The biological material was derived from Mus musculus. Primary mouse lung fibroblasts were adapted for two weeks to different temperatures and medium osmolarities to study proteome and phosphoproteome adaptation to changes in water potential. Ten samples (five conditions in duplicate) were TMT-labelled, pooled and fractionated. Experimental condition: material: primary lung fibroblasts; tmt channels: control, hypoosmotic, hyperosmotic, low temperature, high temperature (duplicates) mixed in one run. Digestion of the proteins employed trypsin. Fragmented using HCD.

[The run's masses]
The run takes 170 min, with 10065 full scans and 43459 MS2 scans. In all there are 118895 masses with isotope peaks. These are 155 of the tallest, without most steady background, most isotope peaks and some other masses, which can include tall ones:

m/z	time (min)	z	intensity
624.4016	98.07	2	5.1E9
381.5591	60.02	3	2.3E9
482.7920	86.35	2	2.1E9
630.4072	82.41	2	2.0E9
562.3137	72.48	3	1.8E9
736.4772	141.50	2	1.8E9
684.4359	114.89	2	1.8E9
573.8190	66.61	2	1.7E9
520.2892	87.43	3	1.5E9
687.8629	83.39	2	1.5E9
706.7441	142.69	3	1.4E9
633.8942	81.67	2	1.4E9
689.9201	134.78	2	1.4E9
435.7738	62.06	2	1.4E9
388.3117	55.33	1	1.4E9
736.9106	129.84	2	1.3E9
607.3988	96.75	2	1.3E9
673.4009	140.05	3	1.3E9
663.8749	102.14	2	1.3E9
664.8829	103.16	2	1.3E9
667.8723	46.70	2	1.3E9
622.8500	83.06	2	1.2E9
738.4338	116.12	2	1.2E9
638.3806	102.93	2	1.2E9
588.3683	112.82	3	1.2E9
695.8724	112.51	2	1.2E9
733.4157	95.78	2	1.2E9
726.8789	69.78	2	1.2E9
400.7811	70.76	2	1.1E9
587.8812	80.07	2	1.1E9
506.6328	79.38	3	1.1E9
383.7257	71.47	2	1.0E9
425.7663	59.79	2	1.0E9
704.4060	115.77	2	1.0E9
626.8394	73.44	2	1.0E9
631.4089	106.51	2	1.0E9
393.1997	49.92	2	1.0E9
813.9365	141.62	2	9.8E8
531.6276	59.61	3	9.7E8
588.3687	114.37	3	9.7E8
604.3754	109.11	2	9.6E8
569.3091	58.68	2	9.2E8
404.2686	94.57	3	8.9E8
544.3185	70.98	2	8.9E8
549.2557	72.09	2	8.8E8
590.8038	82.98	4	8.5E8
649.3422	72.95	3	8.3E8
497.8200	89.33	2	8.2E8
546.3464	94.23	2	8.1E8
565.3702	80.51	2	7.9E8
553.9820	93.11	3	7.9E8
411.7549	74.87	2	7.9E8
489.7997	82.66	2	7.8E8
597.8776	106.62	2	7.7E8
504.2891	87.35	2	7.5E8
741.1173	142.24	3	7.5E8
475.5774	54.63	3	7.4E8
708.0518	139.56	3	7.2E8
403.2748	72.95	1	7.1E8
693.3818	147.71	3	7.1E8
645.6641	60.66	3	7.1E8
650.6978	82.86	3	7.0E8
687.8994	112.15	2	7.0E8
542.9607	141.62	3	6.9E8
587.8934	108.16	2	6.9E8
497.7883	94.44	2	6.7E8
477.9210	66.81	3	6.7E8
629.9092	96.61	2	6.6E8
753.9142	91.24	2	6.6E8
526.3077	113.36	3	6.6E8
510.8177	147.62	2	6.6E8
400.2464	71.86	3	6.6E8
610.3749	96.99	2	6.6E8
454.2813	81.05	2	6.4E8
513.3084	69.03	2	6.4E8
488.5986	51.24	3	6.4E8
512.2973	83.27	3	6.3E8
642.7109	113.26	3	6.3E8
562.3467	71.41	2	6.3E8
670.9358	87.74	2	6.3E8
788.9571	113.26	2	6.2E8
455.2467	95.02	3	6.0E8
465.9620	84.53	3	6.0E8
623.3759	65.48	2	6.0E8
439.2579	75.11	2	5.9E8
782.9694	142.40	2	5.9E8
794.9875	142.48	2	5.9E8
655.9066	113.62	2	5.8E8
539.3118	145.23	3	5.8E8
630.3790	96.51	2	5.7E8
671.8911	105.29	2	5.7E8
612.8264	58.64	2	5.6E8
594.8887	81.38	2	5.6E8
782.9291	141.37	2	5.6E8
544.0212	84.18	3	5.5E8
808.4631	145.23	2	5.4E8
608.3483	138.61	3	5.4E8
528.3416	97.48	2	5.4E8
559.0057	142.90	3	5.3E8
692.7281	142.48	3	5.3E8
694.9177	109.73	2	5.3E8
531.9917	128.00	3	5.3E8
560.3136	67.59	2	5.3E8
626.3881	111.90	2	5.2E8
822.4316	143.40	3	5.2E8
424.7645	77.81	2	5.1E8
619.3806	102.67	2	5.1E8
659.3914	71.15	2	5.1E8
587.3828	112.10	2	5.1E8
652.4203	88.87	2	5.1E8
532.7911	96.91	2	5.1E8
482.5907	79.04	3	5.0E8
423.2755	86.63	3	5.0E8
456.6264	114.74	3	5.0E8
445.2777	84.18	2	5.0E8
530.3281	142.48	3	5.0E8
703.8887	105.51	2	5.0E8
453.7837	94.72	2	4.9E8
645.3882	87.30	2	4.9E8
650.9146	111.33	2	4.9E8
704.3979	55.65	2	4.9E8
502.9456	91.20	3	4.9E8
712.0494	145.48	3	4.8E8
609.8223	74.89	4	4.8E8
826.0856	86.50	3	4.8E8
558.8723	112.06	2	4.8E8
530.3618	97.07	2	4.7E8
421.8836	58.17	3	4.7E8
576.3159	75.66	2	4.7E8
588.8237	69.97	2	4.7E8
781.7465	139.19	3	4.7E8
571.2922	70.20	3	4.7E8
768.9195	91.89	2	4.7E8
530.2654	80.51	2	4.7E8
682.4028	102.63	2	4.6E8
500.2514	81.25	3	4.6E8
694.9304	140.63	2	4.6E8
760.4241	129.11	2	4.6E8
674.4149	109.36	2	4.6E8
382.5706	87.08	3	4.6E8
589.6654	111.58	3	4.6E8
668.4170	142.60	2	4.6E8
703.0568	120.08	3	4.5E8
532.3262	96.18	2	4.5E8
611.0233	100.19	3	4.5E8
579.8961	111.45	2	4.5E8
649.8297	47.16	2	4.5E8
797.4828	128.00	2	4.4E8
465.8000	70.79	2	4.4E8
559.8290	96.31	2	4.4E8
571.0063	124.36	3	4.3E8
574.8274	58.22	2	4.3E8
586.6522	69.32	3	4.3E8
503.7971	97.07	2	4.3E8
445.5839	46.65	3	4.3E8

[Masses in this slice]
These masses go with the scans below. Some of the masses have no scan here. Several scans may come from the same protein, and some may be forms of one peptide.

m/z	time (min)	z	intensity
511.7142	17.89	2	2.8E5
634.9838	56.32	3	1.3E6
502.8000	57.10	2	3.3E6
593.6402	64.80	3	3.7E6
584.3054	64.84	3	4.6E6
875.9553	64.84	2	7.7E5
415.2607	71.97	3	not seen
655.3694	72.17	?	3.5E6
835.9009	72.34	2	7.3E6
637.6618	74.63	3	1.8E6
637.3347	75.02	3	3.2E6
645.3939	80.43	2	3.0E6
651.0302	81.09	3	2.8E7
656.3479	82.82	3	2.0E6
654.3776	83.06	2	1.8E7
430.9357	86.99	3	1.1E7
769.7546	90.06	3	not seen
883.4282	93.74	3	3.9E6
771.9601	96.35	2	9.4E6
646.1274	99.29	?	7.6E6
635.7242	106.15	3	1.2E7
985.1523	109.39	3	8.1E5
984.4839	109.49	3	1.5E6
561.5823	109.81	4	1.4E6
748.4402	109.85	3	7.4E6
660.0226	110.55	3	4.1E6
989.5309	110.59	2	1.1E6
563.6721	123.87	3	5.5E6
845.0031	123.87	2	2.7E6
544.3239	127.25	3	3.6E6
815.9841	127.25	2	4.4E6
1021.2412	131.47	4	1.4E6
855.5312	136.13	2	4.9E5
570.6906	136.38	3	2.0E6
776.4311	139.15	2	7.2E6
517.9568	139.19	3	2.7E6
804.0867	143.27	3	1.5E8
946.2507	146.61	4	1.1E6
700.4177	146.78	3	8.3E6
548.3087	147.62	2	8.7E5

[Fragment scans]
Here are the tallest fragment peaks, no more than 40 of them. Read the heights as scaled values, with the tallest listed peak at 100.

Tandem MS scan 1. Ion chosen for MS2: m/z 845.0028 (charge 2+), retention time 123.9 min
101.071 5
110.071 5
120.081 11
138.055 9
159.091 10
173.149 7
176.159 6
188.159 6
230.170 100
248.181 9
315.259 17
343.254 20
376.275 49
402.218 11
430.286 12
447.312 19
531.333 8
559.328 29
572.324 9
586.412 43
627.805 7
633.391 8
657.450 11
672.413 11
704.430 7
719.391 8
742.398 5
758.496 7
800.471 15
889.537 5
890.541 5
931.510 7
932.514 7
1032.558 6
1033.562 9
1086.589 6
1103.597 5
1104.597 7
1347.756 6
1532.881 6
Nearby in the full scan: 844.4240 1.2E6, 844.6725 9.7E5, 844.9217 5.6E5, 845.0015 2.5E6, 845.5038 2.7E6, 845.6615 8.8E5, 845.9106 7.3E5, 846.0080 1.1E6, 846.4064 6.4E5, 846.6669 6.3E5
Explained peaks:
ion	m/z
y1	376.275
y3	586.412
y4	657.450
y5	758.496
y6	889.537
b1	343.254
b2	430.286
b3	559.328
b4	672.413
b5	800.471
b6	931.510
b7	1032.558
b8	1103.597
a1	315.259
a3	531.333
imm(Q)	101.071
cleaved tag	230.170
y6 isotope	890.541
b6 isotope	932.514
Top candidate: (tmt)-ISEIQMTAPLK(tmt) (0.99)

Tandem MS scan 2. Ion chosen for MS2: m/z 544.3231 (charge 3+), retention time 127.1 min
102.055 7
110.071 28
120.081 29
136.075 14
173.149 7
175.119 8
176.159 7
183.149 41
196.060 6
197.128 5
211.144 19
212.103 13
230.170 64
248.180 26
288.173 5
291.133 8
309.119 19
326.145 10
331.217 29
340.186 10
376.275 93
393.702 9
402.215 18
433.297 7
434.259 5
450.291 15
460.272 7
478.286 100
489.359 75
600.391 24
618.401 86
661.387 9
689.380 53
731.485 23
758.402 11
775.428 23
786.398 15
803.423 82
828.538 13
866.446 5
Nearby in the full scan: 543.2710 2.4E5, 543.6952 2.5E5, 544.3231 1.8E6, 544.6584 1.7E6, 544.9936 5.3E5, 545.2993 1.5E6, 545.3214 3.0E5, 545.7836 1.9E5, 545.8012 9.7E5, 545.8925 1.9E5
Explained peaks:
ion	m/z
y1	376.275
y2	489.359
y3	618.401
y4	731.485
y5	828.538
b1	331.217
b2	478.286
b4	689.380
b5	803.423
y3-H2O	600.391
b2-H2O	460.272
b5-NH3	786.398
a2	450.291
a4	661.387
a5	775.428
int. PL-CO	183.149
int. PL	211.144
int. PN	212.103
int. PNN	326.145
int. PLE	340.186
imm(E)	102.055
imm(F)	120.081
cleaved tag	230.170
Top candidate: (tmt)-TFPNNPLELK(tmt) (0.99)

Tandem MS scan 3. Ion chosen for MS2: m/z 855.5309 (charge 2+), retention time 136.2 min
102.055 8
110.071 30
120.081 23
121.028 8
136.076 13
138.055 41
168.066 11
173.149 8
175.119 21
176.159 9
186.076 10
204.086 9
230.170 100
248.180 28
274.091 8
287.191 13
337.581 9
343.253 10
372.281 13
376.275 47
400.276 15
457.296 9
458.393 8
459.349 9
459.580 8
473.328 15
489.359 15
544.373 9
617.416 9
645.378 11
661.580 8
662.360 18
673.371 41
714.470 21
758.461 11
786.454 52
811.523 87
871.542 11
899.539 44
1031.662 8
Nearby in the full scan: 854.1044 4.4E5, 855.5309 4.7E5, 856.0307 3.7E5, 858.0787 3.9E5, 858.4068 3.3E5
Explained peaks:
ion	m/z
y1	376.275
y2	489.359
y3	617.416
y4	714.470
y5	811.523
b1	287.191
b2	400.276
b3	457.296
b5	673.371
b6	786.454
b7	899.539
a2	372.281
a5	645.378
a6	758.461
a7	871.542
imm(E)	102.055
cleaved tag	230.170
Top candidate: (tmt)-GLGSELLPPQLK(tmt) (0.99)

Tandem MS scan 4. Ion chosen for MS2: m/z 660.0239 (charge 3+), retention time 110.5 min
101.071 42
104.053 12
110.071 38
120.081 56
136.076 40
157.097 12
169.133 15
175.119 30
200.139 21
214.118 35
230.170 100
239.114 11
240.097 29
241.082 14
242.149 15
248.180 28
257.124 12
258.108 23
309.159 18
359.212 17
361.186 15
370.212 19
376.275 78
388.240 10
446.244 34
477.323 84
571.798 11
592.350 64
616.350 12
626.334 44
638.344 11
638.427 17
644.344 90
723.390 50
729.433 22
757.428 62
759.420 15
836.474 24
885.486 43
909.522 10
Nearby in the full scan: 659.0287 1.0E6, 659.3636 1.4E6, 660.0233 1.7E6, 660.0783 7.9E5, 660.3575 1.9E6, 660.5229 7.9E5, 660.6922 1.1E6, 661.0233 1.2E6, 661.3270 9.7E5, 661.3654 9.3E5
Explained peaks:
ion	m/z
y1	376.275
y2	477.323
y3	592.350
y4	723.390
y5	836.474
b1	359.212
b2	446.244
b4	644.344
b5	757.428
b6	885.486
b4-H2O	626.334
a4	616.350
a5	729.433
int. QE-H2O	240.097
int. LQ	242.149
int. QQ	257.124
int. QE	258.108
imm(Q)	101.071
imm(M)	104.053
cleaved tag	230.170
Top candidate: (tmt)-ESPTLQQELMDTK(tmt) (0.99)

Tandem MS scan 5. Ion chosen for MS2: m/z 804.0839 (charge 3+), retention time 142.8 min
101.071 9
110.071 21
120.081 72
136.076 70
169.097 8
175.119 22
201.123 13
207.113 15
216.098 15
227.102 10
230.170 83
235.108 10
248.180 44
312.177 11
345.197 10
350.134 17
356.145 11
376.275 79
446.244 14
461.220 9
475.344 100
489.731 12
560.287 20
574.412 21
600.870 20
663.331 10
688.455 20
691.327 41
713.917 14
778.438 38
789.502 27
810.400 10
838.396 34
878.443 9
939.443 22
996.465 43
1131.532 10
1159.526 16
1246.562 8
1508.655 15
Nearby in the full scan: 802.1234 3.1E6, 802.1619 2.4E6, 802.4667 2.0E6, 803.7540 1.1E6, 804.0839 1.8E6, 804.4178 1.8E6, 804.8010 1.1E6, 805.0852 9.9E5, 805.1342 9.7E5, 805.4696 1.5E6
Explained peaks:
ion	m/z
y1	376.275
y2	475.344
y3	574.412
y4	688.455
y5	789.502
b2	446.244
b3	560.287
b4	691.327
b5	838.396
b6	939.443
b7	996.465
b8	1159.526
b9	1246.562
b11	1508.655
a4	663.331
a5	810.400
a8	1131.532
int. SF-CO	207.113
int. TN	216.098
int. SF	235.108
int. SFD	350.134
imm(F)	120.081
imm(Y)	136.076
cleaved tag	230.170
Top candidate: (tmt)-TDNMFTGYSFDITNVVK(tmt) (0.99)

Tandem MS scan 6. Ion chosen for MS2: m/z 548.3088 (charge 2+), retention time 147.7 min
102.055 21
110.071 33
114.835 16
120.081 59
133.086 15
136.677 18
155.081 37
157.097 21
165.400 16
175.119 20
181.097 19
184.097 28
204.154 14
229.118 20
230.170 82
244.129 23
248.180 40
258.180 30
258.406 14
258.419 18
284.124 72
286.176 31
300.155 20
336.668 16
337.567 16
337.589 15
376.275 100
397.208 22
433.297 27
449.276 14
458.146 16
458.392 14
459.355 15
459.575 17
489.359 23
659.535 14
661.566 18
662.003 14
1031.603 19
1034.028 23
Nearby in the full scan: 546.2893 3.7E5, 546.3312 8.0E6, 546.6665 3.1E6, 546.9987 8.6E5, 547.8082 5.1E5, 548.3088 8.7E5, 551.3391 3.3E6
Explained peaks: no ion series assigned
Top candidate: no peptide assigned

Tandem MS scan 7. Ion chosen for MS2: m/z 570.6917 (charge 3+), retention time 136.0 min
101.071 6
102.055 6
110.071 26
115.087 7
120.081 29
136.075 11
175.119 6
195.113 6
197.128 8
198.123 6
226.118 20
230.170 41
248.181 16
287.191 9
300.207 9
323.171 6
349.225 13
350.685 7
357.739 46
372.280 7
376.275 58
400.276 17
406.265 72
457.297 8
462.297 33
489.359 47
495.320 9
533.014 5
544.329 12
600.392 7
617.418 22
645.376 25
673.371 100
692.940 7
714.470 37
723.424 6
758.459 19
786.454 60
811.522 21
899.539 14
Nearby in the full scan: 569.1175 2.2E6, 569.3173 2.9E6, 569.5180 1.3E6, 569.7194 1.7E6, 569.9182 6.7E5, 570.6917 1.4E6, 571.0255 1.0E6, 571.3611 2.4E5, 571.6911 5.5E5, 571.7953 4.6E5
Same neutral mass as scan 3, in a different charge state and at about the same time. Recurring here: scan 3's b5, b6, b7, y1, y2, y3, y4 and y5.
Explained peaks:
ion	m/z
y1	376.275
y2	489.359
y3	617.418
y4	714.470
y4++	357.739
y5	811.522
y5++	406.265
b1	287.191
b2	400.276
b3	457.297
b4	544.329
b5	673.371
b6	786.454
b7	899.539
y3-NH3	600.392
y4-NH3++	349.225
a2	372.280
a5	645.376
a6	758.459
int. PP	195.113
int. PQ-CO	198.123
int. PQ	226.118
int. PPQ	323.171
imm(Q)	101.071
imm(E)	102.055
cleaved tag	230.170
Top candidate: (tmt)-GLGSELLPPQLK(tmt) (0.99)

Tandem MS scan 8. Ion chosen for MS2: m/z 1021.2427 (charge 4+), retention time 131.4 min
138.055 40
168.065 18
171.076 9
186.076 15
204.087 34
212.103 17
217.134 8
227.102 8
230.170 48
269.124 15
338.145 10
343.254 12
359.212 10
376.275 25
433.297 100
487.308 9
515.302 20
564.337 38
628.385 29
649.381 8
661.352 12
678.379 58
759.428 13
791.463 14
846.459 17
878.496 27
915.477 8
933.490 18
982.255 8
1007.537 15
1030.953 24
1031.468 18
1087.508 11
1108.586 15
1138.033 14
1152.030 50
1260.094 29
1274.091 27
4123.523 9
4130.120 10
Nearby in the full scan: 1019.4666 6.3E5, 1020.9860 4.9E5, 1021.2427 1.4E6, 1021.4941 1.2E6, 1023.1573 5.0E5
Explained peaks:
ion	m/z
y1	376.275
y2	433.297
y3	564.337
y4	678.379
y5	791.463
y6	878.496
y7	1007.537
y8	1108.586
b1	359.212
b3	515.302
b4	628.385
b5	759.428
b6	846.459
b7	933.490
b18++	1087.508
b19++	1152.030
b21++	1274.091
y4-NH3	661.352
b7-H2O	915.477
a3	487.308
int. PN	212.103
int. PE	227.102
int. PNG	269.124
cleaved tag	230.170
Top candidate: (tmt)-EGVLMSSPEEGGEEERDLEPFPNGSATESLNMGK(tmt) at M+1 (0.90); or (tmt)-EGVLMSSPEEGGEEERDLEPFPN(deam)GSATESLNMGK(tmt) (0.10)

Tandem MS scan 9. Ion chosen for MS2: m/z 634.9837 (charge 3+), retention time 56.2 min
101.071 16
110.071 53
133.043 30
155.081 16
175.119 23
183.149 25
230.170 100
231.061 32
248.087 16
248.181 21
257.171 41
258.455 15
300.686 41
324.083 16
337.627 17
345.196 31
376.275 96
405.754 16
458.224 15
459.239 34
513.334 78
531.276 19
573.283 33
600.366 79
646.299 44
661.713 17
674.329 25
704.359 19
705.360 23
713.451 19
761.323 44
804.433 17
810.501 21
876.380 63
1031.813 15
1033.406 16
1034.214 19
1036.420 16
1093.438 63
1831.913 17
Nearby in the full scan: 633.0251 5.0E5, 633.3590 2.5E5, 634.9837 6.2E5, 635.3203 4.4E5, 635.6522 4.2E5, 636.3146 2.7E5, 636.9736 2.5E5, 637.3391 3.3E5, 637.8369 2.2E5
Explained peaks:
ion	m/z
y1	376.275
y2	513.334
y2++	257.171
y3	600.366
y3++	300.686
y4	713.451
y5	810.501
y5++	405.754
b2	459.239
b3	573.283
b4	674.329
b7	1036.420
b8	1093.438
int. GP	155.081
imm(H)	110.071
imm(C(cam))	133.043
cleaved tag	230.170
Top candidate: (tmt)-NDNTSDC(cam)GPLSHK(tmt) (0.98)

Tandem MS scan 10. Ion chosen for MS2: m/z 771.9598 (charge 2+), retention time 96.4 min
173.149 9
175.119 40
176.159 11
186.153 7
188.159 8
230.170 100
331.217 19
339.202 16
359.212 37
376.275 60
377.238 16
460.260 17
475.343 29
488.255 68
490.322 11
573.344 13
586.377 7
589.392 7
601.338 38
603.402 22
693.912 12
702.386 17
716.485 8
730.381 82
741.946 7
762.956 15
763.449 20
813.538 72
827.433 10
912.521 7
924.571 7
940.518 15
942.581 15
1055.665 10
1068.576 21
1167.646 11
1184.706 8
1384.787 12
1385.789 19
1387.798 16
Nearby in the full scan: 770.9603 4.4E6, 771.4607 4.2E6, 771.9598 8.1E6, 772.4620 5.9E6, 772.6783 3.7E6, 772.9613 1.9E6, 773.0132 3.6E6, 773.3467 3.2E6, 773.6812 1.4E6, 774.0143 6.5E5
Explained peaks:
ion	m/z
y1	376.275
y2	475.343
y3	603.402
y4	716.485
y5	813.538
y6	942.581
y7	1055.665
y8	1184.706
b1	359.212
b2	488.255
b3	601.338
b4	730.381
b5	827.433
b6	940.518
b7	1068.576
b8	1167.646
y3-NH3	586.377
y6-H2O	924.571
a1	331.217
a2	460.260
a3	573.344
a4	702.386
a6	912.521
precursor-H2O++	762.956
precursor-NH3++	763.449
int. PLQ	339.202
cleaved tag	230.170
Top candidate: (tmt)-EEIEPLQVK(tmt) (0.99)

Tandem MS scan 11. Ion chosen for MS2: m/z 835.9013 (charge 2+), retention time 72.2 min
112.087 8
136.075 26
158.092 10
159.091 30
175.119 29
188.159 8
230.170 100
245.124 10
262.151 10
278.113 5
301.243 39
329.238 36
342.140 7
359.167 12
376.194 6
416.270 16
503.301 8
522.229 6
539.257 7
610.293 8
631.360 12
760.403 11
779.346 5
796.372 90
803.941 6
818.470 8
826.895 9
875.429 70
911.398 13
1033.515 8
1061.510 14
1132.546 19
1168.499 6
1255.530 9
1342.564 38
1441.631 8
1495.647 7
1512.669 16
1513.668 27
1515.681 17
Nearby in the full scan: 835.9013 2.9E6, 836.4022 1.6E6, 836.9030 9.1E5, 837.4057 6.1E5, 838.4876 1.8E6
Explained peaks:
ion	m/z
y1	175.119
y2	262.151
y3	376.194
y4	539.257
y5	610.293
y6	796.372
y7	911.398
y9	1168.499
y10	1255.530
y11	1342.564
b1	329.238
b2	416.270
b3	503.301
b4	631.360
b5	760.403
b6	875.429
b7	1061.510
b8	1132.546
y1-NH3	158.092
y2-NH3	245.124
y3-NH3	359.167
y4-NH3	522.229
y6-NH3	779.346
a1	301.243
a7	1033.515
precursor-H2O++	826.895
int. YN	278.113
imm(R-NH3)	112.087
imm(Y)	136.075
imm(W)	159.091
cleaved tag	230.170
Top candidate: (tmt)-VSSQEDWAYNSR (0.99)

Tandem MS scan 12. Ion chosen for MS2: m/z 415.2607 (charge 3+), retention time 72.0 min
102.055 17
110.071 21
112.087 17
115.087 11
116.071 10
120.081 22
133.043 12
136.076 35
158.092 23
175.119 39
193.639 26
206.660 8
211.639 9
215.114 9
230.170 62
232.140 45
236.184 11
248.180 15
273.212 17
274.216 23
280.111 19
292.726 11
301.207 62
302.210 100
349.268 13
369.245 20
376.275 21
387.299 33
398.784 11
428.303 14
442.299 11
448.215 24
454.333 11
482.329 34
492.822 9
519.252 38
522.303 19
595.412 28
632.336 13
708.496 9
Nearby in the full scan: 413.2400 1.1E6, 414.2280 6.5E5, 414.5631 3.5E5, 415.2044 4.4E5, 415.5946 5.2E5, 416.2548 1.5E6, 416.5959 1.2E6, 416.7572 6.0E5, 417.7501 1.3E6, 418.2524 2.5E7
Explained peaks:
ion	m/z
y1	175.119
y2	232.140
y4	448.215
y5	519.252
y6	632.336
b1++	193.639
b5++	398.784
b6++	442.299
y1-NH3	158.092
y2-NH3	215.114
b2-NH3	482.329
b3-NH3	595.412
b4-NH3	708.496
imm(E)	102.055
imm(R-NH3)	112.087
cleaved tag	230.170
Top candidate: (tmt)-RLLLASEGR (0.99)

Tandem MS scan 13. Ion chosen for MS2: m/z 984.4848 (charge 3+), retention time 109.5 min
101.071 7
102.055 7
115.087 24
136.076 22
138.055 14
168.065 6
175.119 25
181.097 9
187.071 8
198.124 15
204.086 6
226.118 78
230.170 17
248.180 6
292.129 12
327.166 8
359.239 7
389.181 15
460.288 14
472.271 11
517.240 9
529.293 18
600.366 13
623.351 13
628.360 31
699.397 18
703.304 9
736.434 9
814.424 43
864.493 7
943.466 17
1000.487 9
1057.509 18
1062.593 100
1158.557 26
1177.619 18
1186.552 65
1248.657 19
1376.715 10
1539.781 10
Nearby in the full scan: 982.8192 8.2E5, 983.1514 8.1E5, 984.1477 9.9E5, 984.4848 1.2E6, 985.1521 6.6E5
Explained peaks:
ion	m/z
y1	175.119
y3	359.239
y4	460.288
y5	623.351
y6	736.434
y7	864.493
y9	1062.593
y10	1177.619
y11	1248.657
y12	1376.715
y13	1539.781
b3	472.271
b4	529.293
b5	628.360
b6	699.397
b7	814.424
b8	943.466
b9	1000.487
b10	1057.509
b11	1186.552
a5	600.366
a11	1158.557
int. AD	187.071
int. PQ-CO	198.124
int. PQ	226.118
int. QY	292.129
int. PTQ	327.166
int. PQY	389.181
int. PQYQ	517.240
int. PQYQAD	703.304
imm(Q)	101.071
imm(E)	102.055
imm(Y)	136.076
cleaved tag	230.170
Top candidate: (tmt)-GGQGVADEGGEPQYQADPTQLYTAIR at M+1 (0.99)

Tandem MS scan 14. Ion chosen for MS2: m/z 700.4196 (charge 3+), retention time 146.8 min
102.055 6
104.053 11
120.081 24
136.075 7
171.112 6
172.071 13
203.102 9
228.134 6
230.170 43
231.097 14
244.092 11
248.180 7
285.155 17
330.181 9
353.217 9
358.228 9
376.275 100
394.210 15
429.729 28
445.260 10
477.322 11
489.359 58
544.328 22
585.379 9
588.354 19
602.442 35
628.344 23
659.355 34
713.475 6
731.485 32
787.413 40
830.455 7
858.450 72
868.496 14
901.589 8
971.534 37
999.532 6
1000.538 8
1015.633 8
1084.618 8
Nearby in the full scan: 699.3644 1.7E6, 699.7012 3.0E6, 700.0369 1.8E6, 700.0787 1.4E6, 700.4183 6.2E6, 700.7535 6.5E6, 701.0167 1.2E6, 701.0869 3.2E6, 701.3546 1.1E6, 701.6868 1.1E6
Explained peaks:
ion	m/z
y1	376.275
y2	489.359
y3	602.442
y4	731.485
y6	901.589
y7	1015.633
b1	358.228
b2	445.260
b3	544.328
b4	659.355
b5	787.413
b6	858.450
b7	971.534
b8	1084.618
y4-H2O	713.475
a6	830.455
int. GL	171.112
int. NG	172.071
int. LN	228.134
int. DQ	244.092
int. LNG	285.155
imm(E)	102.055
cleaved tag	230.170
Top candidate: (tmt)-QSVDQALLNGLELLK(tmt) (0.99)
Likely also present: (tmt)-LLEPADMVLLSVPDK(tmt) (3+, m/z 700.08): b3 585.379, y3 588.354, b6 868.496, b7 999.532

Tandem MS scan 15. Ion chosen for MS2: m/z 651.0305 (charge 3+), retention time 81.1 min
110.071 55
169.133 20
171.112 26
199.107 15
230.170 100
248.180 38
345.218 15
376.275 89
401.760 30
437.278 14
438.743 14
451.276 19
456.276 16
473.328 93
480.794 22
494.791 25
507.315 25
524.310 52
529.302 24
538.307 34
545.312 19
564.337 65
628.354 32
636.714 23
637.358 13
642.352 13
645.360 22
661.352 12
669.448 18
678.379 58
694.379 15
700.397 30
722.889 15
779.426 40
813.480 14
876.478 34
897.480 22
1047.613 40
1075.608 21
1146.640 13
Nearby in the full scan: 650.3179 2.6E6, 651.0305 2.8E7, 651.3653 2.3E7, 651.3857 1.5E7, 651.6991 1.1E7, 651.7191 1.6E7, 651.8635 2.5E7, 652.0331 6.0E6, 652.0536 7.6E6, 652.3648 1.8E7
Explained peaks:
ion	m/z
y1	376.275
y2	507.315
y3	564.337
y4	678.379
y5	779.426
y6	876.478
y6++	438.743
b6++	451.276
b7++	494.791
b8	1075.608
b8++	538.307
b10++	637.358
b11++	694.379
b12++	722.889
y4-NH3	661.352
b2-NH3	456.276
b4-NH3	700.397
b5-NH3	813.480
b8-H2O++	529.302
b10-H2O++	628.354
a8	1047.613
precursor-NH3+++	645.360
int. PT-CO	171.112
int. PT	199.107
cleaved tag	230.170
Top candidate: (tmt)-SRPFIASSPTNGMK(tmt) (0.99)

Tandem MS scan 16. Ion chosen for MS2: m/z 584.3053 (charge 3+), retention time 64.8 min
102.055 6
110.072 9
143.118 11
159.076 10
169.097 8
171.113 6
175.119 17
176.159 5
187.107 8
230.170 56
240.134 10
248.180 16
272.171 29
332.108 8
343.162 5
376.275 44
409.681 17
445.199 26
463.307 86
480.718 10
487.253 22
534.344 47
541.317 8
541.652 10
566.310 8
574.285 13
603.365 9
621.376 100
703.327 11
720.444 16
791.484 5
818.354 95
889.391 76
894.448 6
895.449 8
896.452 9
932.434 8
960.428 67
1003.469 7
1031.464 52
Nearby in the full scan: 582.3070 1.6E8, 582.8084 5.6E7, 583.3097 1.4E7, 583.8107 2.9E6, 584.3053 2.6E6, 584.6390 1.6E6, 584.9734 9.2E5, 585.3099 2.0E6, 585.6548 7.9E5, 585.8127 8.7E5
Explained peaks:
ion	m/z
y1	376.275
y2	463.307
y3	534.344
y4	621.376
y5	720.444
y6	791.484
b2	487.253
b3	574.285
b4	703.327
b5	818.354
b6	889.391
b7	960.428
b8	1031.464
y4-H2O	603.365
a7	932.434
a8	1003.469
int. AV-CO	143.118
int. SA	159.076
int. VS-H2O	169.097
int. AV	171.113
int. VS	187.107
int. SED	332.108
imm(E)	102.055
cleaved tag	230.170
Top candidate: (tmt)-PC(cam)SEDAAAVSASK(tmt) (0.99)

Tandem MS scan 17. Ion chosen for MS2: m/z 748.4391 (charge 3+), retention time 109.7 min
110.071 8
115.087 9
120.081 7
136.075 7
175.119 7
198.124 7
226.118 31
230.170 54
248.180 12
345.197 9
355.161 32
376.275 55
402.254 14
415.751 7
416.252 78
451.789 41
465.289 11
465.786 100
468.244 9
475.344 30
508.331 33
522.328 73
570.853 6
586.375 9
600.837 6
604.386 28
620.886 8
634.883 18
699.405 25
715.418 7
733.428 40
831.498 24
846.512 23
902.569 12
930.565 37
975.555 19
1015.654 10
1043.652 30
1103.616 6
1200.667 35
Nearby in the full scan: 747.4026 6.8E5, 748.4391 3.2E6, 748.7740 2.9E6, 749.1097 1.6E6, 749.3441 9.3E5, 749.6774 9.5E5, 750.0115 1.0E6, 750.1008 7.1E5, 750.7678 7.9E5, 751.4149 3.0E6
Explained peaks:
ion	m/z
y1	376.275
y2	475.344
y3	604.386
y4	733.428
y5	846.512
y6	975.555
y7	1103.616
y8	1200.667
y8++	600.837
b1	345.197
b3	831.498
b3++	416.252
b4	930.565
b4++	465.786
b5	1043.652
b5++	522.328
b6++	570.853
b7++	634.883
b8++	699.405
y3-H2O	586.375
y4-H2O	715.418
a4	902.569
a5	1015.654
int. PQ-CO	198.124
int. PQ	226.118
int. PQE	355.161
int. IPQE	468.244
cleaved tag	230.170
Top candidate: (tmt)-DK(tmt)EVIPQEIEEVK(tmt) (0.99)

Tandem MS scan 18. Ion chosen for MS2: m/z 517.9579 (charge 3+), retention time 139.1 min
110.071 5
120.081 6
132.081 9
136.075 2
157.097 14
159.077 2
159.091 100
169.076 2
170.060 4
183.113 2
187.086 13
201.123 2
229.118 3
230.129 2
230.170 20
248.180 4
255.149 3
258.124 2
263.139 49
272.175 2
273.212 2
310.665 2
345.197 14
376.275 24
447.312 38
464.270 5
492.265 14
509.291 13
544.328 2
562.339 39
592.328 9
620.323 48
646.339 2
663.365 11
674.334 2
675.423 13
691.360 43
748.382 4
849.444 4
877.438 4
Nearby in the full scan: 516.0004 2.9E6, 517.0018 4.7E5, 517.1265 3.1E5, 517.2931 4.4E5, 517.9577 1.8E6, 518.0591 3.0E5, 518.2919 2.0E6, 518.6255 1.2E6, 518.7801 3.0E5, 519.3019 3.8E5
Explained peaks:
ion	m/z
y1	376.275
y2	447.312
y3	562.339
y4	675.423
b1	345.197
b2	492.265
b3	620.323
b4	691.360
b5	877.438
y3-H2O	544.328
b4-NH3	674.334
a2	464.270
a3	592.328
a4	663.365
a5	849.444
int. LD-CO	201.123
int. LD	229.118
int. AW-CO	230.129
int. AW	258.124
imm(F)	120.081
imm(W)	159.091
cleaved tag	230.170
Top candidate: (tmt)-DFQAWLDAK(tmt) (0.99)

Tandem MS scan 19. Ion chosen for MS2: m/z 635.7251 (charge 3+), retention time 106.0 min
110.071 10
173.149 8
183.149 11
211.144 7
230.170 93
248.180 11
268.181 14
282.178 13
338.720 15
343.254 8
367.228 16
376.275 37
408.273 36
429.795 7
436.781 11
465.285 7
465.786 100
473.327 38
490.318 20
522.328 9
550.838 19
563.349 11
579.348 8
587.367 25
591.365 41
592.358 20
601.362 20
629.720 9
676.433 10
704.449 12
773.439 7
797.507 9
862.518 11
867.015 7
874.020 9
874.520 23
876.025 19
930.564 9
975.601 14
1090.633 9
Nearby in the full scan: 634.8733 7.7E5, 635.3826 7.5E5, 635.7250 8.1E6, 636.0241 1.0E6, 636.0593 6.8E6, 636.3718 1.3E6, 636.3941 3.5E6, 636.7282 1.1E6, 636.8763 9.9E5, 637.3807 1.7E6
Explained peaks:
ion	m/z
y1	376.275
y2	490.318
y3	591.365
y4	704.449
y6	862.518
y7	975.601
y8	1090.633
b1	343.254
b3++	408.273
b4	930.564
b4++	465.786
b5++	522.328
b6++	550.838
b7++	601.362
b7-H2O++	592.358
precursor-H2O+++	629.720
cleaved tag	230.170
Top candidate: (tmt)-LK(tmt)DDLGTITNK(tmt) (0.99)

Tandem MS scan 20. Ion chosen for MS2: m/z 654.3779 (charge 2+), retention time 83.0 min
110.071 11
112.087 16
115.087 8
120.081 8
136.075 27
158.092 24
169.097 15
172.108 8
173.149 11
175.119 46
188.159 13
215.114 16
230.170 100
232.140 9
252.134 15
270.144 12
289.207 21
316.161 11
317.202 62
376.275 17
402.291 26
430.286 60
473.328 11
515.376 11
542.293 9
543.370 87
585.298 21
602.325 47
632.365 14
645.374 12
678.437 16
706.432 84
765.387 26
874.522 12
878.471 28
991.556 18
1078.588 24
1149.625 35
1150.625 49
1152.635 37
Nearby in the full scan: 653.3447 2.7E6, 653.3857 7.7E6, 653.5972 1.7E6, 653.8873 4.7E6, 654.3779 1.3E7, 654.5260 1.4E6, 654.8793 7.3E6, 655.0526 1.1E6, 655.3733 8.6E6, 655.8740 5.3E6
Explained peaks:
ion	m/z
y1	175.119
y2	232.140
y6	602.325
y7	765.387
y8	878.471
y9	991.556
b1	317.202
b2	430.286
b3	543.370
b4	706.432
b6	874.522
y1-NH3	158.092
y2-NH3	215.114
y3-NH3	316.161
y6-NH3	585.298
a1	289.207
a2	402.291
a3	515.376
a4	678.437
precursor-H2O++	645.374
int. PA	169.097
int. PAT-H2O	252.134
int. PAT	270.144
imm(R-NH3)	112.087
imm(Y)	136.075
cleaved tag	230.170
Top candidate: (tmt)-SILYPATTGR (0.99)

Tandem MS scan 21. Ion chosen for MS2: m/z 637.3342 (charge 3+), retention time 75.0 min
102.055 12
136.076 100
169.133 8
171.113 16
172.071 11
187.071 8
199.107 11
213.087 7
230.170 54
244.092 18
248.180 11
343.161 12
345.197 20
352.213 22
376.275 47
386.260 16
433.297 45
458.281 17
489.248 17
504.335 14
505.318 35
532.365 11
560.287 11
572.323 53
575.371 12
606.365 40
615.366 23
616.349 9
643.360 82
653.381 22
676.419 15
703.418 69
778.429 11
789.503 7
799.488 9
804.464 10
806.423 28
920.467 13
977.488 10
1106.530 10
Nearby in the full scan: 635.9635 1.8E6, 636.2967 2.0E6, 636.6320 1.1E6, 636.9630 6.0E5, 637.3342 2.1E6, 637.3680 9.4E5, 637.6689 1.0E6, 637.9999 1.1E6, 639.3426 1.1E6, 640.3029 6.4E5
Explained peaks:
ion	m/z
y1	376.275
y2	505.318
y3	606.365
y4	703.418
y4++	352.213
y5	804.464
b1	345.197
b2	458.281
b3	572.323
b4	643.360
b5	806.423
b6	920.467
b7	977.488
b8	1106.530
a4	615.366
a5	778.429
int. TP-CO	171.113
int. NG	172.071
int. GE	187.071
int. TP	199.107
imm(E)	102.055
imm(Y)	136.076
cleaved tag	230.170
Top candidate: (tmt)-DINAYNGETPTEK(tmt) (0.99)

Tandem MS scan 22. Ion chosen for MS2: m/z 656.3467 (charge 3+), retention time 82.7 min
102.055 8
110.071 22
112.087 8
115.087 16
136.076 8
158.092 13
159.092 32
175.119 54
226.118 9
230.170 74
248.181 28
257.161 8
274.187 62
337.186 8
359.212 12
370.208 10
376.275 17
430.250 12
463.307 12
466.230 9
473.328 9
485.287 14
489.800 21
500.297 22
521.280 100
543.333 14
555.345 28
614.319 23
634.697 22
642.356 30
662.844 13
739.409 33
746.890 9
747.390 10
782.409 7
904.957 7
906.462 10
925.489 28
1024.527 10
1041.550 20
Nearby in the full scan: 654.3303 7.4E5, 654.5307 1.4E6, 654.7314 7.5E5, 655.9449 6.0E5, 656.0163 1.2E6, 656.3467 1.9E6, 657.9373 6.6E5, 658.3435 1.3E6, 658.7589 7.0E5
Explained peaks:
ion	m/z
y1	175.119
y2	274.187
y6	642.356
y7	739.409
y7++	370.208
y8	925.489
b7	1041.550
b7++	521.280
b8++	614.319
b9++	662.844
b11++	746.890
b12++	782.409
y1-NH3	158.092
y2-NH3	257.161
b3-NH3	555.345
b7-NH3	1024.527
int. PQ	226.118
int. PPAA	337.186
int. PPAAE	466.230
imm(E)	102.055
imm(R-NH3)	112.087
imm(W)	159.092
cleaved tag	230.170
b11++ isotope	747.390
Top candidate: (tmt)-SVRPQEDWPPAAEVR at M+1 (0.99)

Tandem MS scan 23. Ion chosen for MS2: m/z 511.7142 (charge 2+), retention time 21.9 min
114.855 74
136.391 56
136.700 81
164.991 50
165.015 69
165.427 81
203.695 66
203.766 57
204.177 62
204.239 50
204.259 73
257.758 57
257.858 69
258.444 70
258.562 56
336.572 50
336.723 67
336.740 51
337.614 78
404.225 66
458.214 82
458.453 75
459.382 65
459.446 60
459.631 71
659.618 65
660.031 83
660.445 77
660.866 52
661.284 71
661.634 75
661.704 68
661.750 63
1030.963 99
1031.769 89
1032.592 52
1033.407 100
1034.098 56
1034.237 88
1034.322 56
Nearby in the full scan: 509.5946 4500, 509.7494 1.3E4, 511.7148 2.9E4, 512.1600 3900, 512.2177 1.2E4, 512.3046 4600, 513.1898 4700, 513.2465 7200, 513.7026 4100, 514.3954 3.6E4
Explained peaks: no ion series assigned
Top candidate: no reliable match

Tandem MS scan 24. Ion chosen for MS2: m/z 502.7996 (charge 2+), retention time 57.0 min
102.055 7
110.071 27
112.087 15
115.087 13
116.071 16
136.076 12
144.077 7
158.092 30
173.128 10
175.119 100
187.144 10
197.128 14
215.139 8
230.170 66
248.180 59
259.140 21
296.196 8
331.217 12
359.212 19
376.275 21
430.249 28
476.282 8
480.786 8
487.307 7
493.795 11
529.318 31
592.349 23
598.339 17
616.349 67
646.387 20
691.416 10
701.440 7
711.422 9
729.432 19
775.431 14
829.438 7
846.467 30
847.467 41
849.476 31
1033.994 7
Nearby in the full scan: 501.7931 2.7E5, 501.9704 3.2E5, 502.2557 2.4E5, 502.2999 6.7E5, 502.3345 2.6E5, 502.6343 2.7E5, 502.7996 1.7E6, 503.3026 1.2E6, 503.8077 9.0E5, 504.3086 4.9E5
Explained peaks:
ion	m/z
y1	175.119
y4	476.282
y6	646.387
b1	359.212
b2	430.249
b3	529.318
b4	616.349
b5	729.432
y1-NH3	158.092
y2-NH3	259.140
b4-H2O	598.339
b5-H2O	711.422
a1	331.217
a5	701.440
precursor-H2O++	493.795
int. LT-CO	187.144
int. LT-H2O	197.128
int. LT	215.139
imm(E)	102.055
imm(R-NH3)	112.087
cleaved tag	230.170
Top candidate: (tmt)-EAVSLTR (0.99)

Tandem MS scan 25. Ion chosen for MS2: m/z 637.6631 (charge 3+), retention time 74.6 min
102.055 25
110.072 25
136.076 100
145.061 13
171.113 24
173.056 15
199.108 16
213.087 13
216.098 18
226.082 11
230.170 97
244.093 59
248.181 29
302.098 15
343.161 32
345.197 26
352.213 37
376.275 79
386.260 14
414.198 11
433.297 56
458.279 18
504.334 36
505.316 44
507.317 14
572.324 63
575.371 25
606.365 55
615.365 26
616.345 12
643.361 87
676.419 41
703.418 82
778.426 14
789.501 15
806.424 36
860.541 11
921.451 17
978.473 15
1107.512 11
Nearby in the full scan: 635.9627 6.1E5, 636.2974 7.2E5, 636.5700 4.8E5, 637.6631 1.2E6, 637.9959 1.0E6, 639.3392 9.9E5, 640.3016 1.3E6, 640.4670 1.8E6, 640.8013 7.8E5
Against scan 21, this peptide measures about 0.99 Da heavier. Recurring here: scan 21's b3, b4, b5, y1, y2, y3, y4 and y4++. Shifted by that mass: scan 21's b6 to 921.451, b7 to 978.473, b8 to 1107.512.
Explained peaks:
ion	m/z
y1	376.275
y2	505.316
y3	606.365
y4	703.418
y4++	352.213
b1	345.197
b2	458.279
b3	572.324
b4	643.361
b5	806.424
b6	921.451
b7	978.473
b8	1107.512
a4	615.365
a5	778.426
int. N(deam)G-CO	145.061
int. TP-CO	171.113
int. N(deam)G	173.056
int. TP	199.108
int. N(deam)GE	302.098
imm(E)	102.055
imm(Y)	136.076
cleaved tag	230.170
Top candidate: (tmt)-DINAYN(deam)GETPTEK(tmt) (0.99)

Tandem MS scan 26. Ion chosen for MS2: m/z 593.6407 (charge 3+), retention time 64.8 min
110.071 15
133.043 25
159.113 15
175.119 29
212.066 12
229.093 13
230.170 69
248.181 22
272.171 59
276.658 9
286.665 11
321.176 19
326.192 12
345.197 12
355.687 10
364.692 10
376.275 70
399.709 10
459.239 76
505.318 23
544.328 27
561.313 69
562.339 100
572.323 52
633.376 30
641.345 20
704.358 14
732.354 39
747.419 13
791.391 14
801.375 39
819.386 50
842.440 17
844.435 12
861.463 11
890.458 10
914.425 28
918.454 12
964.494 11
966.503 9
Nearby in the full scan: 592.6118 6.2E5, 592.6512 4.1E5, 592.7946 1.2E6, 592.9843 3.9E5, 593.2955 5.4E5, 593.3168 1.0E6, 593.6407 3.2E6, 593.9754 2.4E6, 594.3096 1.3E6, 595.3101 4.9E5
Explained peaks:
ion	m/z
y1	376.275
y2	505.318
y3	562.339
y4	633.376
y5	747.419
y6	861.463
b1	345.197
b2	459.239
b3	572.323
b4	732.354
b5	819.386
b6	918.454
y6-NH3	844.435
b5-H2O	801.375
a3	544.328
a4	704.358
a5	791.391
a6	890.458
int. NN	229.093
imm(C(cam))	133.043
cleaved tag	230.170
Top candidate: (tmt)-DNLC(cam)SVNNAGEK(tmt) (0.99)

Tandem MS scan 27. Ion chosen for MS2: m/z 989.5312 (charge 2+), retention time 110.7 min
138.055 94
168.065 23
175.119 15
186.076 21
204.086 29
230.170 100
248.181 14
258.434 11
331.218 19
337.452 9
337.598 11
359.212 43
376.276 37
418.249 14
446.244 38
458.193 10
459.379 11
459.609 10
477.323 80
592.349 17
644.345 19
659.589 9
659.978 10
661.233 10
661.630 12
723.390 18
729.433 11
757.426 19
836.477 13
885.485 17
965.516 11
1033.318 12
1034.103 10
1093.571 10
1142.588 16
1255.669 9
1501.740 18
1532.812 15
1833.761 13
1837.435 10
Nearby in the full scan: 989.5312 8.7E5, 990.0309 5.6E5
The same neutral mass as scan 4, at another charge and at about the same time. Recurring here: that scan's b4, b5, b6, y1, y2, y3, y4 and y5.
Explained peaks:
ion	m/z
y1	376.276
y2	477.323
y3	592.349
y4	723.390
y5	836.477
y6	965.516
y7	1093.571
y11	1532.812
b1	359.212
b2	446.244
b4	644.345
b5	757.426
b6	885.485
b8	1142.588
b9	1255.669
b11	1501.740
a1	331.218
a2	418.249
a5	729.433
cleaved tag	230.170
Top candidate: (tmt)-ESPTLQQELMDTK(tmt) (0.99)

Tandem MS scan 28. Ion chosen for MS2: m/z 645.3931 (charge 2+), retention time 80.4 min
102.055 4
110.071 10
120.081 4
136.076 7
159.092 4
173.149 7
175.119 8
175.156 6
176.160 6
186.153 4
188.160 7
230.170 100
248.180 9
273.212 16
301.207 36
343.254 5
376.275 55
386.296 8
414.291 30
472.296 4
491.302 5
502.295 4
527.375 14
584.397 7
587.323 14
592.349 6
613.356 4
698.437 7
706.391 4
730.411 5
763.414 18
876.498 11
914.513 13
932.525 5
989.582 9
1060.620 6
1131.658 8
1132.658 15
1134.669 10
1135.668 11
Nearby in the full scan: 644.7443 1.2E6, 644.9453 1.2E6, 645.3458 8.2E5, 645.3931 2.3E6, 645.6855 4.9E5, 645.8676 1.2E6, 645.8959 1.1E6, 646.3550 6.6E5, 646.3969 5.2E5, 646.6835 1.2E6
Explained peaks:
ion	m/z
y1	376.275
y2	491.302
y3	592.349
y4	706.391
y5	763.414
y6	876.498
y7	989.582
b1	301.207
b2	414.291
b3	527.375
b4	584.397
b5	698.437
b7	914.513
a1	273.212
a2	386.296
cleaved tag	230.170
Top candidate: (tmt)-ALLGNTDK(tmt) (0.99)

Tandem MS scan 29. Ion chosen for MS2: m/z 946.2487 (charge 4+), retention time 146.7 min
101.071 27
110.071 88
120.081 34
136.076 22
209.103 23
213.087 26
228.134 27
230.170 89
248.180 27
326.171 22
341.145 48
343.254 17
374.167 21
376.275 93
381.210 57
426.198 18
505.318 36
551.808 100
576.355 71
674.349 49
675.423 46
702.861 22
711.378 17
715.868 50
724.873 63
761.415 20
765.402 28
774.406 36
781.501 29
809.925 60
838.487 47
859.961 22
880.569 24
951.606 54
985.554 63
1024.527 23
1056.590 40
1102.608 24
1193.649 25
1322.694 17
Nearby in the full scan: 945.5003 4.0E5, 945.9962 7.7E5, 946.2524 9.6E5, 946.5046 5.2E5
Explained peaks:
ion	m/z
y1	376.275
y2	505.318
y3	576.355
y4	675.423
y5	838.487
y6	985.554
y7	1056.590
y8	1193.649
y9	1322.694
b4	761.415
b4++	381.210
b7	1102.608
b7++	551.808
b9++	674.349
b10++	724.873
b11++	774.406
b12++	809.925
b16++	1024.527
b10-H2O++	715.868
b11-H2O++	765.402
int. HA	209.103
int. PD	213.087
int. VQ	228.134
int. PDL	326.171
imm(Q)	101.071
imm(H)	110.071
imm(F)	120.081
imm(Y)	136.076
cleaved tag	230.170
Top candidate: (tmt)-YRPDLIDMNTVAVQSN(deam)LANLEHAFYVAEK(tmt) at M+1 (0.60); or (tmt)-YRPDLIDMNTVAVQ(deam)SNLANLEHAFYVAEK(tmt) at M+1 (0.15); or (tmt)-YRPDLIDMNTVAVQSNLANLEHAFYVAEK(tmt) at M+2 (0.10); or something else (0.15)

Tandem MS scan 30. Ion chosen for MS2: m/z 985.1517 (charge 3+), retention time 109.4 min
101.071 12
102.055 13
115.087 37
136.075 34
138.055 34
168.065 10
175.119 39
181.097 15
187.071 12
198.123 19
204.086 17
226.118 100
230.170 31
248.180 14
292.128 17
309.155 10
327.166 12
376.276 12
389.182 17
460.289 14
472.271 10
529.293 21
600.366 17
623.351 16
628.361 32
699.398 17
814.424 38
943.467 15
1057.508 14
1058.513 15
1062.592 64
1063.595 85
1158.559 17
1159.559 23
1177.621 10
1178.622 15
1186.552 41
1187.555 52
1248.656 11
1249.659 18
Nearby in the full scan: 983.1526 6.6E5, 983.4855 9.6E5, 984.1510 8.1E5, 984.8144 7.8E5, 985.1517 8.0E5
Explained peaks:
ion	m/z
y1	175.119
y4	460.289
y5	623.351
y9	1062.592
y10	1177.621
y11	1248.656
b3	472.271
b4	529.293
b5	628.361
b6	699.398
b7	814.424
b8	943.467
b10	1057.508
b11	1186.552
a5	600.366
a11	1158.559
int. PTQ-H2O	309.155
int. PTQ	327.166
int. PQY	389.182
imm(Q)	101.071
imm(E)	102.055
imm(Y)	136.075
cleaved tag	230.170
b10 isotope	1058.513
y9 isotope	1063.595
a11 isotope	1159.559
y10 isotope	1178.622
b11 isotope	1187.555
y11 isotope	1249.659
Top candidate: (tmt)-GGQGVADEGGEPQYQADPTQLYTAIR at M+3 (0.98)

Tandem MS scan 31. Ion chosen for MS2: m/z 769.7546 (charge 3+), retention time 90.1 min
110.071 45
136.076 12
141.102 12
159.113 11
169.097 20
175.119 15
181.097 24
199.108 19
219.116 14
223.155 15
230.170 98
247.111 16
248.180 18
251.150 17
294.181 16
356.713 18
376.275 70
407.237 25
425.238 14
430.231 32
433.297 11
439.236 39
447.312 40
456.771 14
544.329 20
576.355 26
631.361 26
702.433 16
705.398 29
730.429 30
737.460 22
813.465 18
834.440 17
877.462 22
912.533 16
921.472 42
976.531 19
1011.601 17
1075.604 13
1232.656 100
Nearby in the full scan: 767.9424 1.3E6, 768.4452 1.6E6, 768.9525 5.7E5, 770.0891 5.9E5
Explained peaks:
ion	m/z
y1	376.275
y2	447.312
y3	576.355
y4	705.398
y5	834.440
y6	921.472
y9	1232.656
b3	544.329
b4	631.361
b5	730.429
b6	877.462
b6++	439.236
b7	976.531
b8	1075.604
b5-H2O++	356.713
b6-CH4SO	813.465
b6-H2O++	430.231
b7-CH4SO	912.533
b8-CH4SO	1011.601
a5	702.433
int. PT-H2O	181.097
int. PT	199.108
int. VM(ox)-CO	219.116
int. VM(ox)	247.111
cleaved tag	230.170
Top candidate: K(tmt)GESVM(ox)VVPTLSEEEAK(tmt) (0.95); or (tmt)-KGESVM(ox)VVPTLSEEEAK(tmt) (0.05)

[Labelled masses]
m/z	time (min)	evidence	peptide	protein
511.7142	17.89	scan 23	no label	-
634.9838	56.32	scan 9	(tmt)-NDNTSDC(cam)GPLSHK(tmt)	Dst
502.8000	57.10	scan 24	(tmt)-EAVSLTR	Bltp3a
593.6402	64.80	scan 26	(tmt)-DNLC(cam)SVNNAGEK(tmt)	Dst
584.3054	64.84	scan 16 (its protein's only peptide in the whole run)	(tmt)-PC(cam)SEDAAAVSASK(tmt)	Dut (rests on one peptide)
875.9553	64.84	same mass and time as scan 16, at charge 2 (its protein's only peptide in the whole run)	(tmt)-PC(cam)SEDAAAVSASK(tmt)	Dut (rests on one peptide)
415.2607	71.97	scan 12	(tmt)-RLLLASEGR	Bltp3a
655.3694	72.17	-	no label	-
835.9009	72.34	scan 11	(tmt)-VSSQEDWAYNSR	Manba
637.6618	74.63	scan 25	(tmt)-DINAYN(deam)GETPTEK(tmt)	Prdx6
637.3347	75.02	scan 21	(tmt)-DINAYNGETPTEK(tmt)	Prdx6
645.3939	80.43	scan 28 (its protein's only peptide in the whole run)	(tmt)-ALLGNTDK(tmt)	Tbrg4 (rests on one peptide)
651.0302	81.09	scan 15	(tmt)-SRPFIASSPTNGMK(tmt)	Manba
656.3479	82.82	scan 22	(tmt)-SVRPQEDWPPAAEVR at M+1	Dst
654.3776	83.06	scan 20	(tmt)-SILYPATTGR	Prdx6
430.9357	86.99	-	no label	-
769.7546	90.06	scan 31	K(tmt)GESVM(ox)VVPTLSEEEAK(tmt) (site uncertain)	Prdx6
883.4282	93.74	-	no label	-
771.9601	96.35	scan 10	(tmt)-EEIEPLQVK(tmt)	Dst
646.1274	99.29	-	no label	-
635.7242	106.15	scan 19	(tmt)-LK(tmt)DDLGTITNK(tmt)	Dst
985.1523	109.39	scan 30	(tmt)-GGQGVADEGGEPQYQADPTQLYTAIR at M+3	Dst
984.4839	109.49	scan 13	(tmt)-GGQGVADEGGEPQYQADPTQLYTAIR at M+1	Dst
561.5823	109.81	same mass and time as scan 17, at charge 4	(tmt)-DK(tmt)EVIPQEIEEVK(tmt)	Dst
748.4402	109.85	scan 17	(tmt)-DK(tmt)EVIPQEIEEVK(tmt)	Dst
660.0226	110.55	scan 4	(tmt)-ESPTLQQELMDTK(tmt)	Bltp3a
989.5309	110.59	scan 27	(tmt)-ESPTLQQELMDTK(tmt)	Bltp3a
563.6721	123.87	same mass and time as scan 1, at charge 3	(tmt)-ISEIQMTAPLK(tmt)	Dst
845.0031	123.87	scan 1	(tmt)-ISEIQMTAPLK(tmt)	Dst
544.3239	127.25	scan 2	(tmt)-TFPNNPLELK(tmt)	Dst
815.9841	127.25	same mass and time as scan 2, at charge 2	(tmt)-TFPNNPLELK(tmt)	Dst
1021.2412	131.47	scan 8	(tmt)-EGVLMSSPEEGGEEERDLEPFPNGSATESLNMGK(tmt) at M+1	Dst
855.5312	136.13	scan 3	(tmt)-GLGSELLPPQLK(tmt)	Dst
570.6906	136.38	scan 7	(tmt)-GLGSELLPPQLK(tmt)	Dst
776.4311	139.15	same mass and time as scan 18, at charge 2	(tmt)-DFQAWLDAK(tmt)	Dst
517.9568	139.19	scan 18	(tmt)-DFQAWLDAK(tmt)	Dst
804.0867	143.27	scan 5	(tmt)-TDNMFTGYSFDITNVVK(tmt)	Manba
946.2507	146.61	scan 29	(tmt)-YRPDLIDMNTVAVQSN(deam)LANLEHAFYVAEK(tmt) at M+1 (uncertain)	Dst
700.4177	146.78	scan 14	(tmt)-QSVDQALLNGLELLK(tmt)	Dst
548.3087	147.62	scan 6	no label	-

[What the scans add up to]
- Scans 1, 2, 3, 7, 8, 9, 10, 13, 14, 17, 18, 19, 22, 26, 29 and 30: 14 peptides of Dystonin (Dst, Q91ZU6). These scans cover residues 193-221, 298-307, 660-670, 1118-1128, 2336-2348, 2583-2608, 2785-2818, 2948-2974, 3194-3205, 4788-4796, 5261-5269, 5487-5501 and 6880-6892 of its 7393 residues.
- Scans 4, 12, 24 and 27: 3 peptides of MKIAA4127 protein (Bltp3a, Q570Z6). These scans cover residues 813-821, 1115-1121 and 1472-1484 of its 1510 residues.
- Scans 5, 11 and 15: 3 peptides of Beta-mannosidase (Manba, Q8K2I4). These scans cover residues 119-135, 499-512 and 569-580 of its 879 residues.
- Scans 20, 21, 25 and 31: 3 peptides of Peroxiredoxin-6 (Prdx6, O08709). These scans cover residues 85-97, 146-155 and 183-199 of its 224 residues.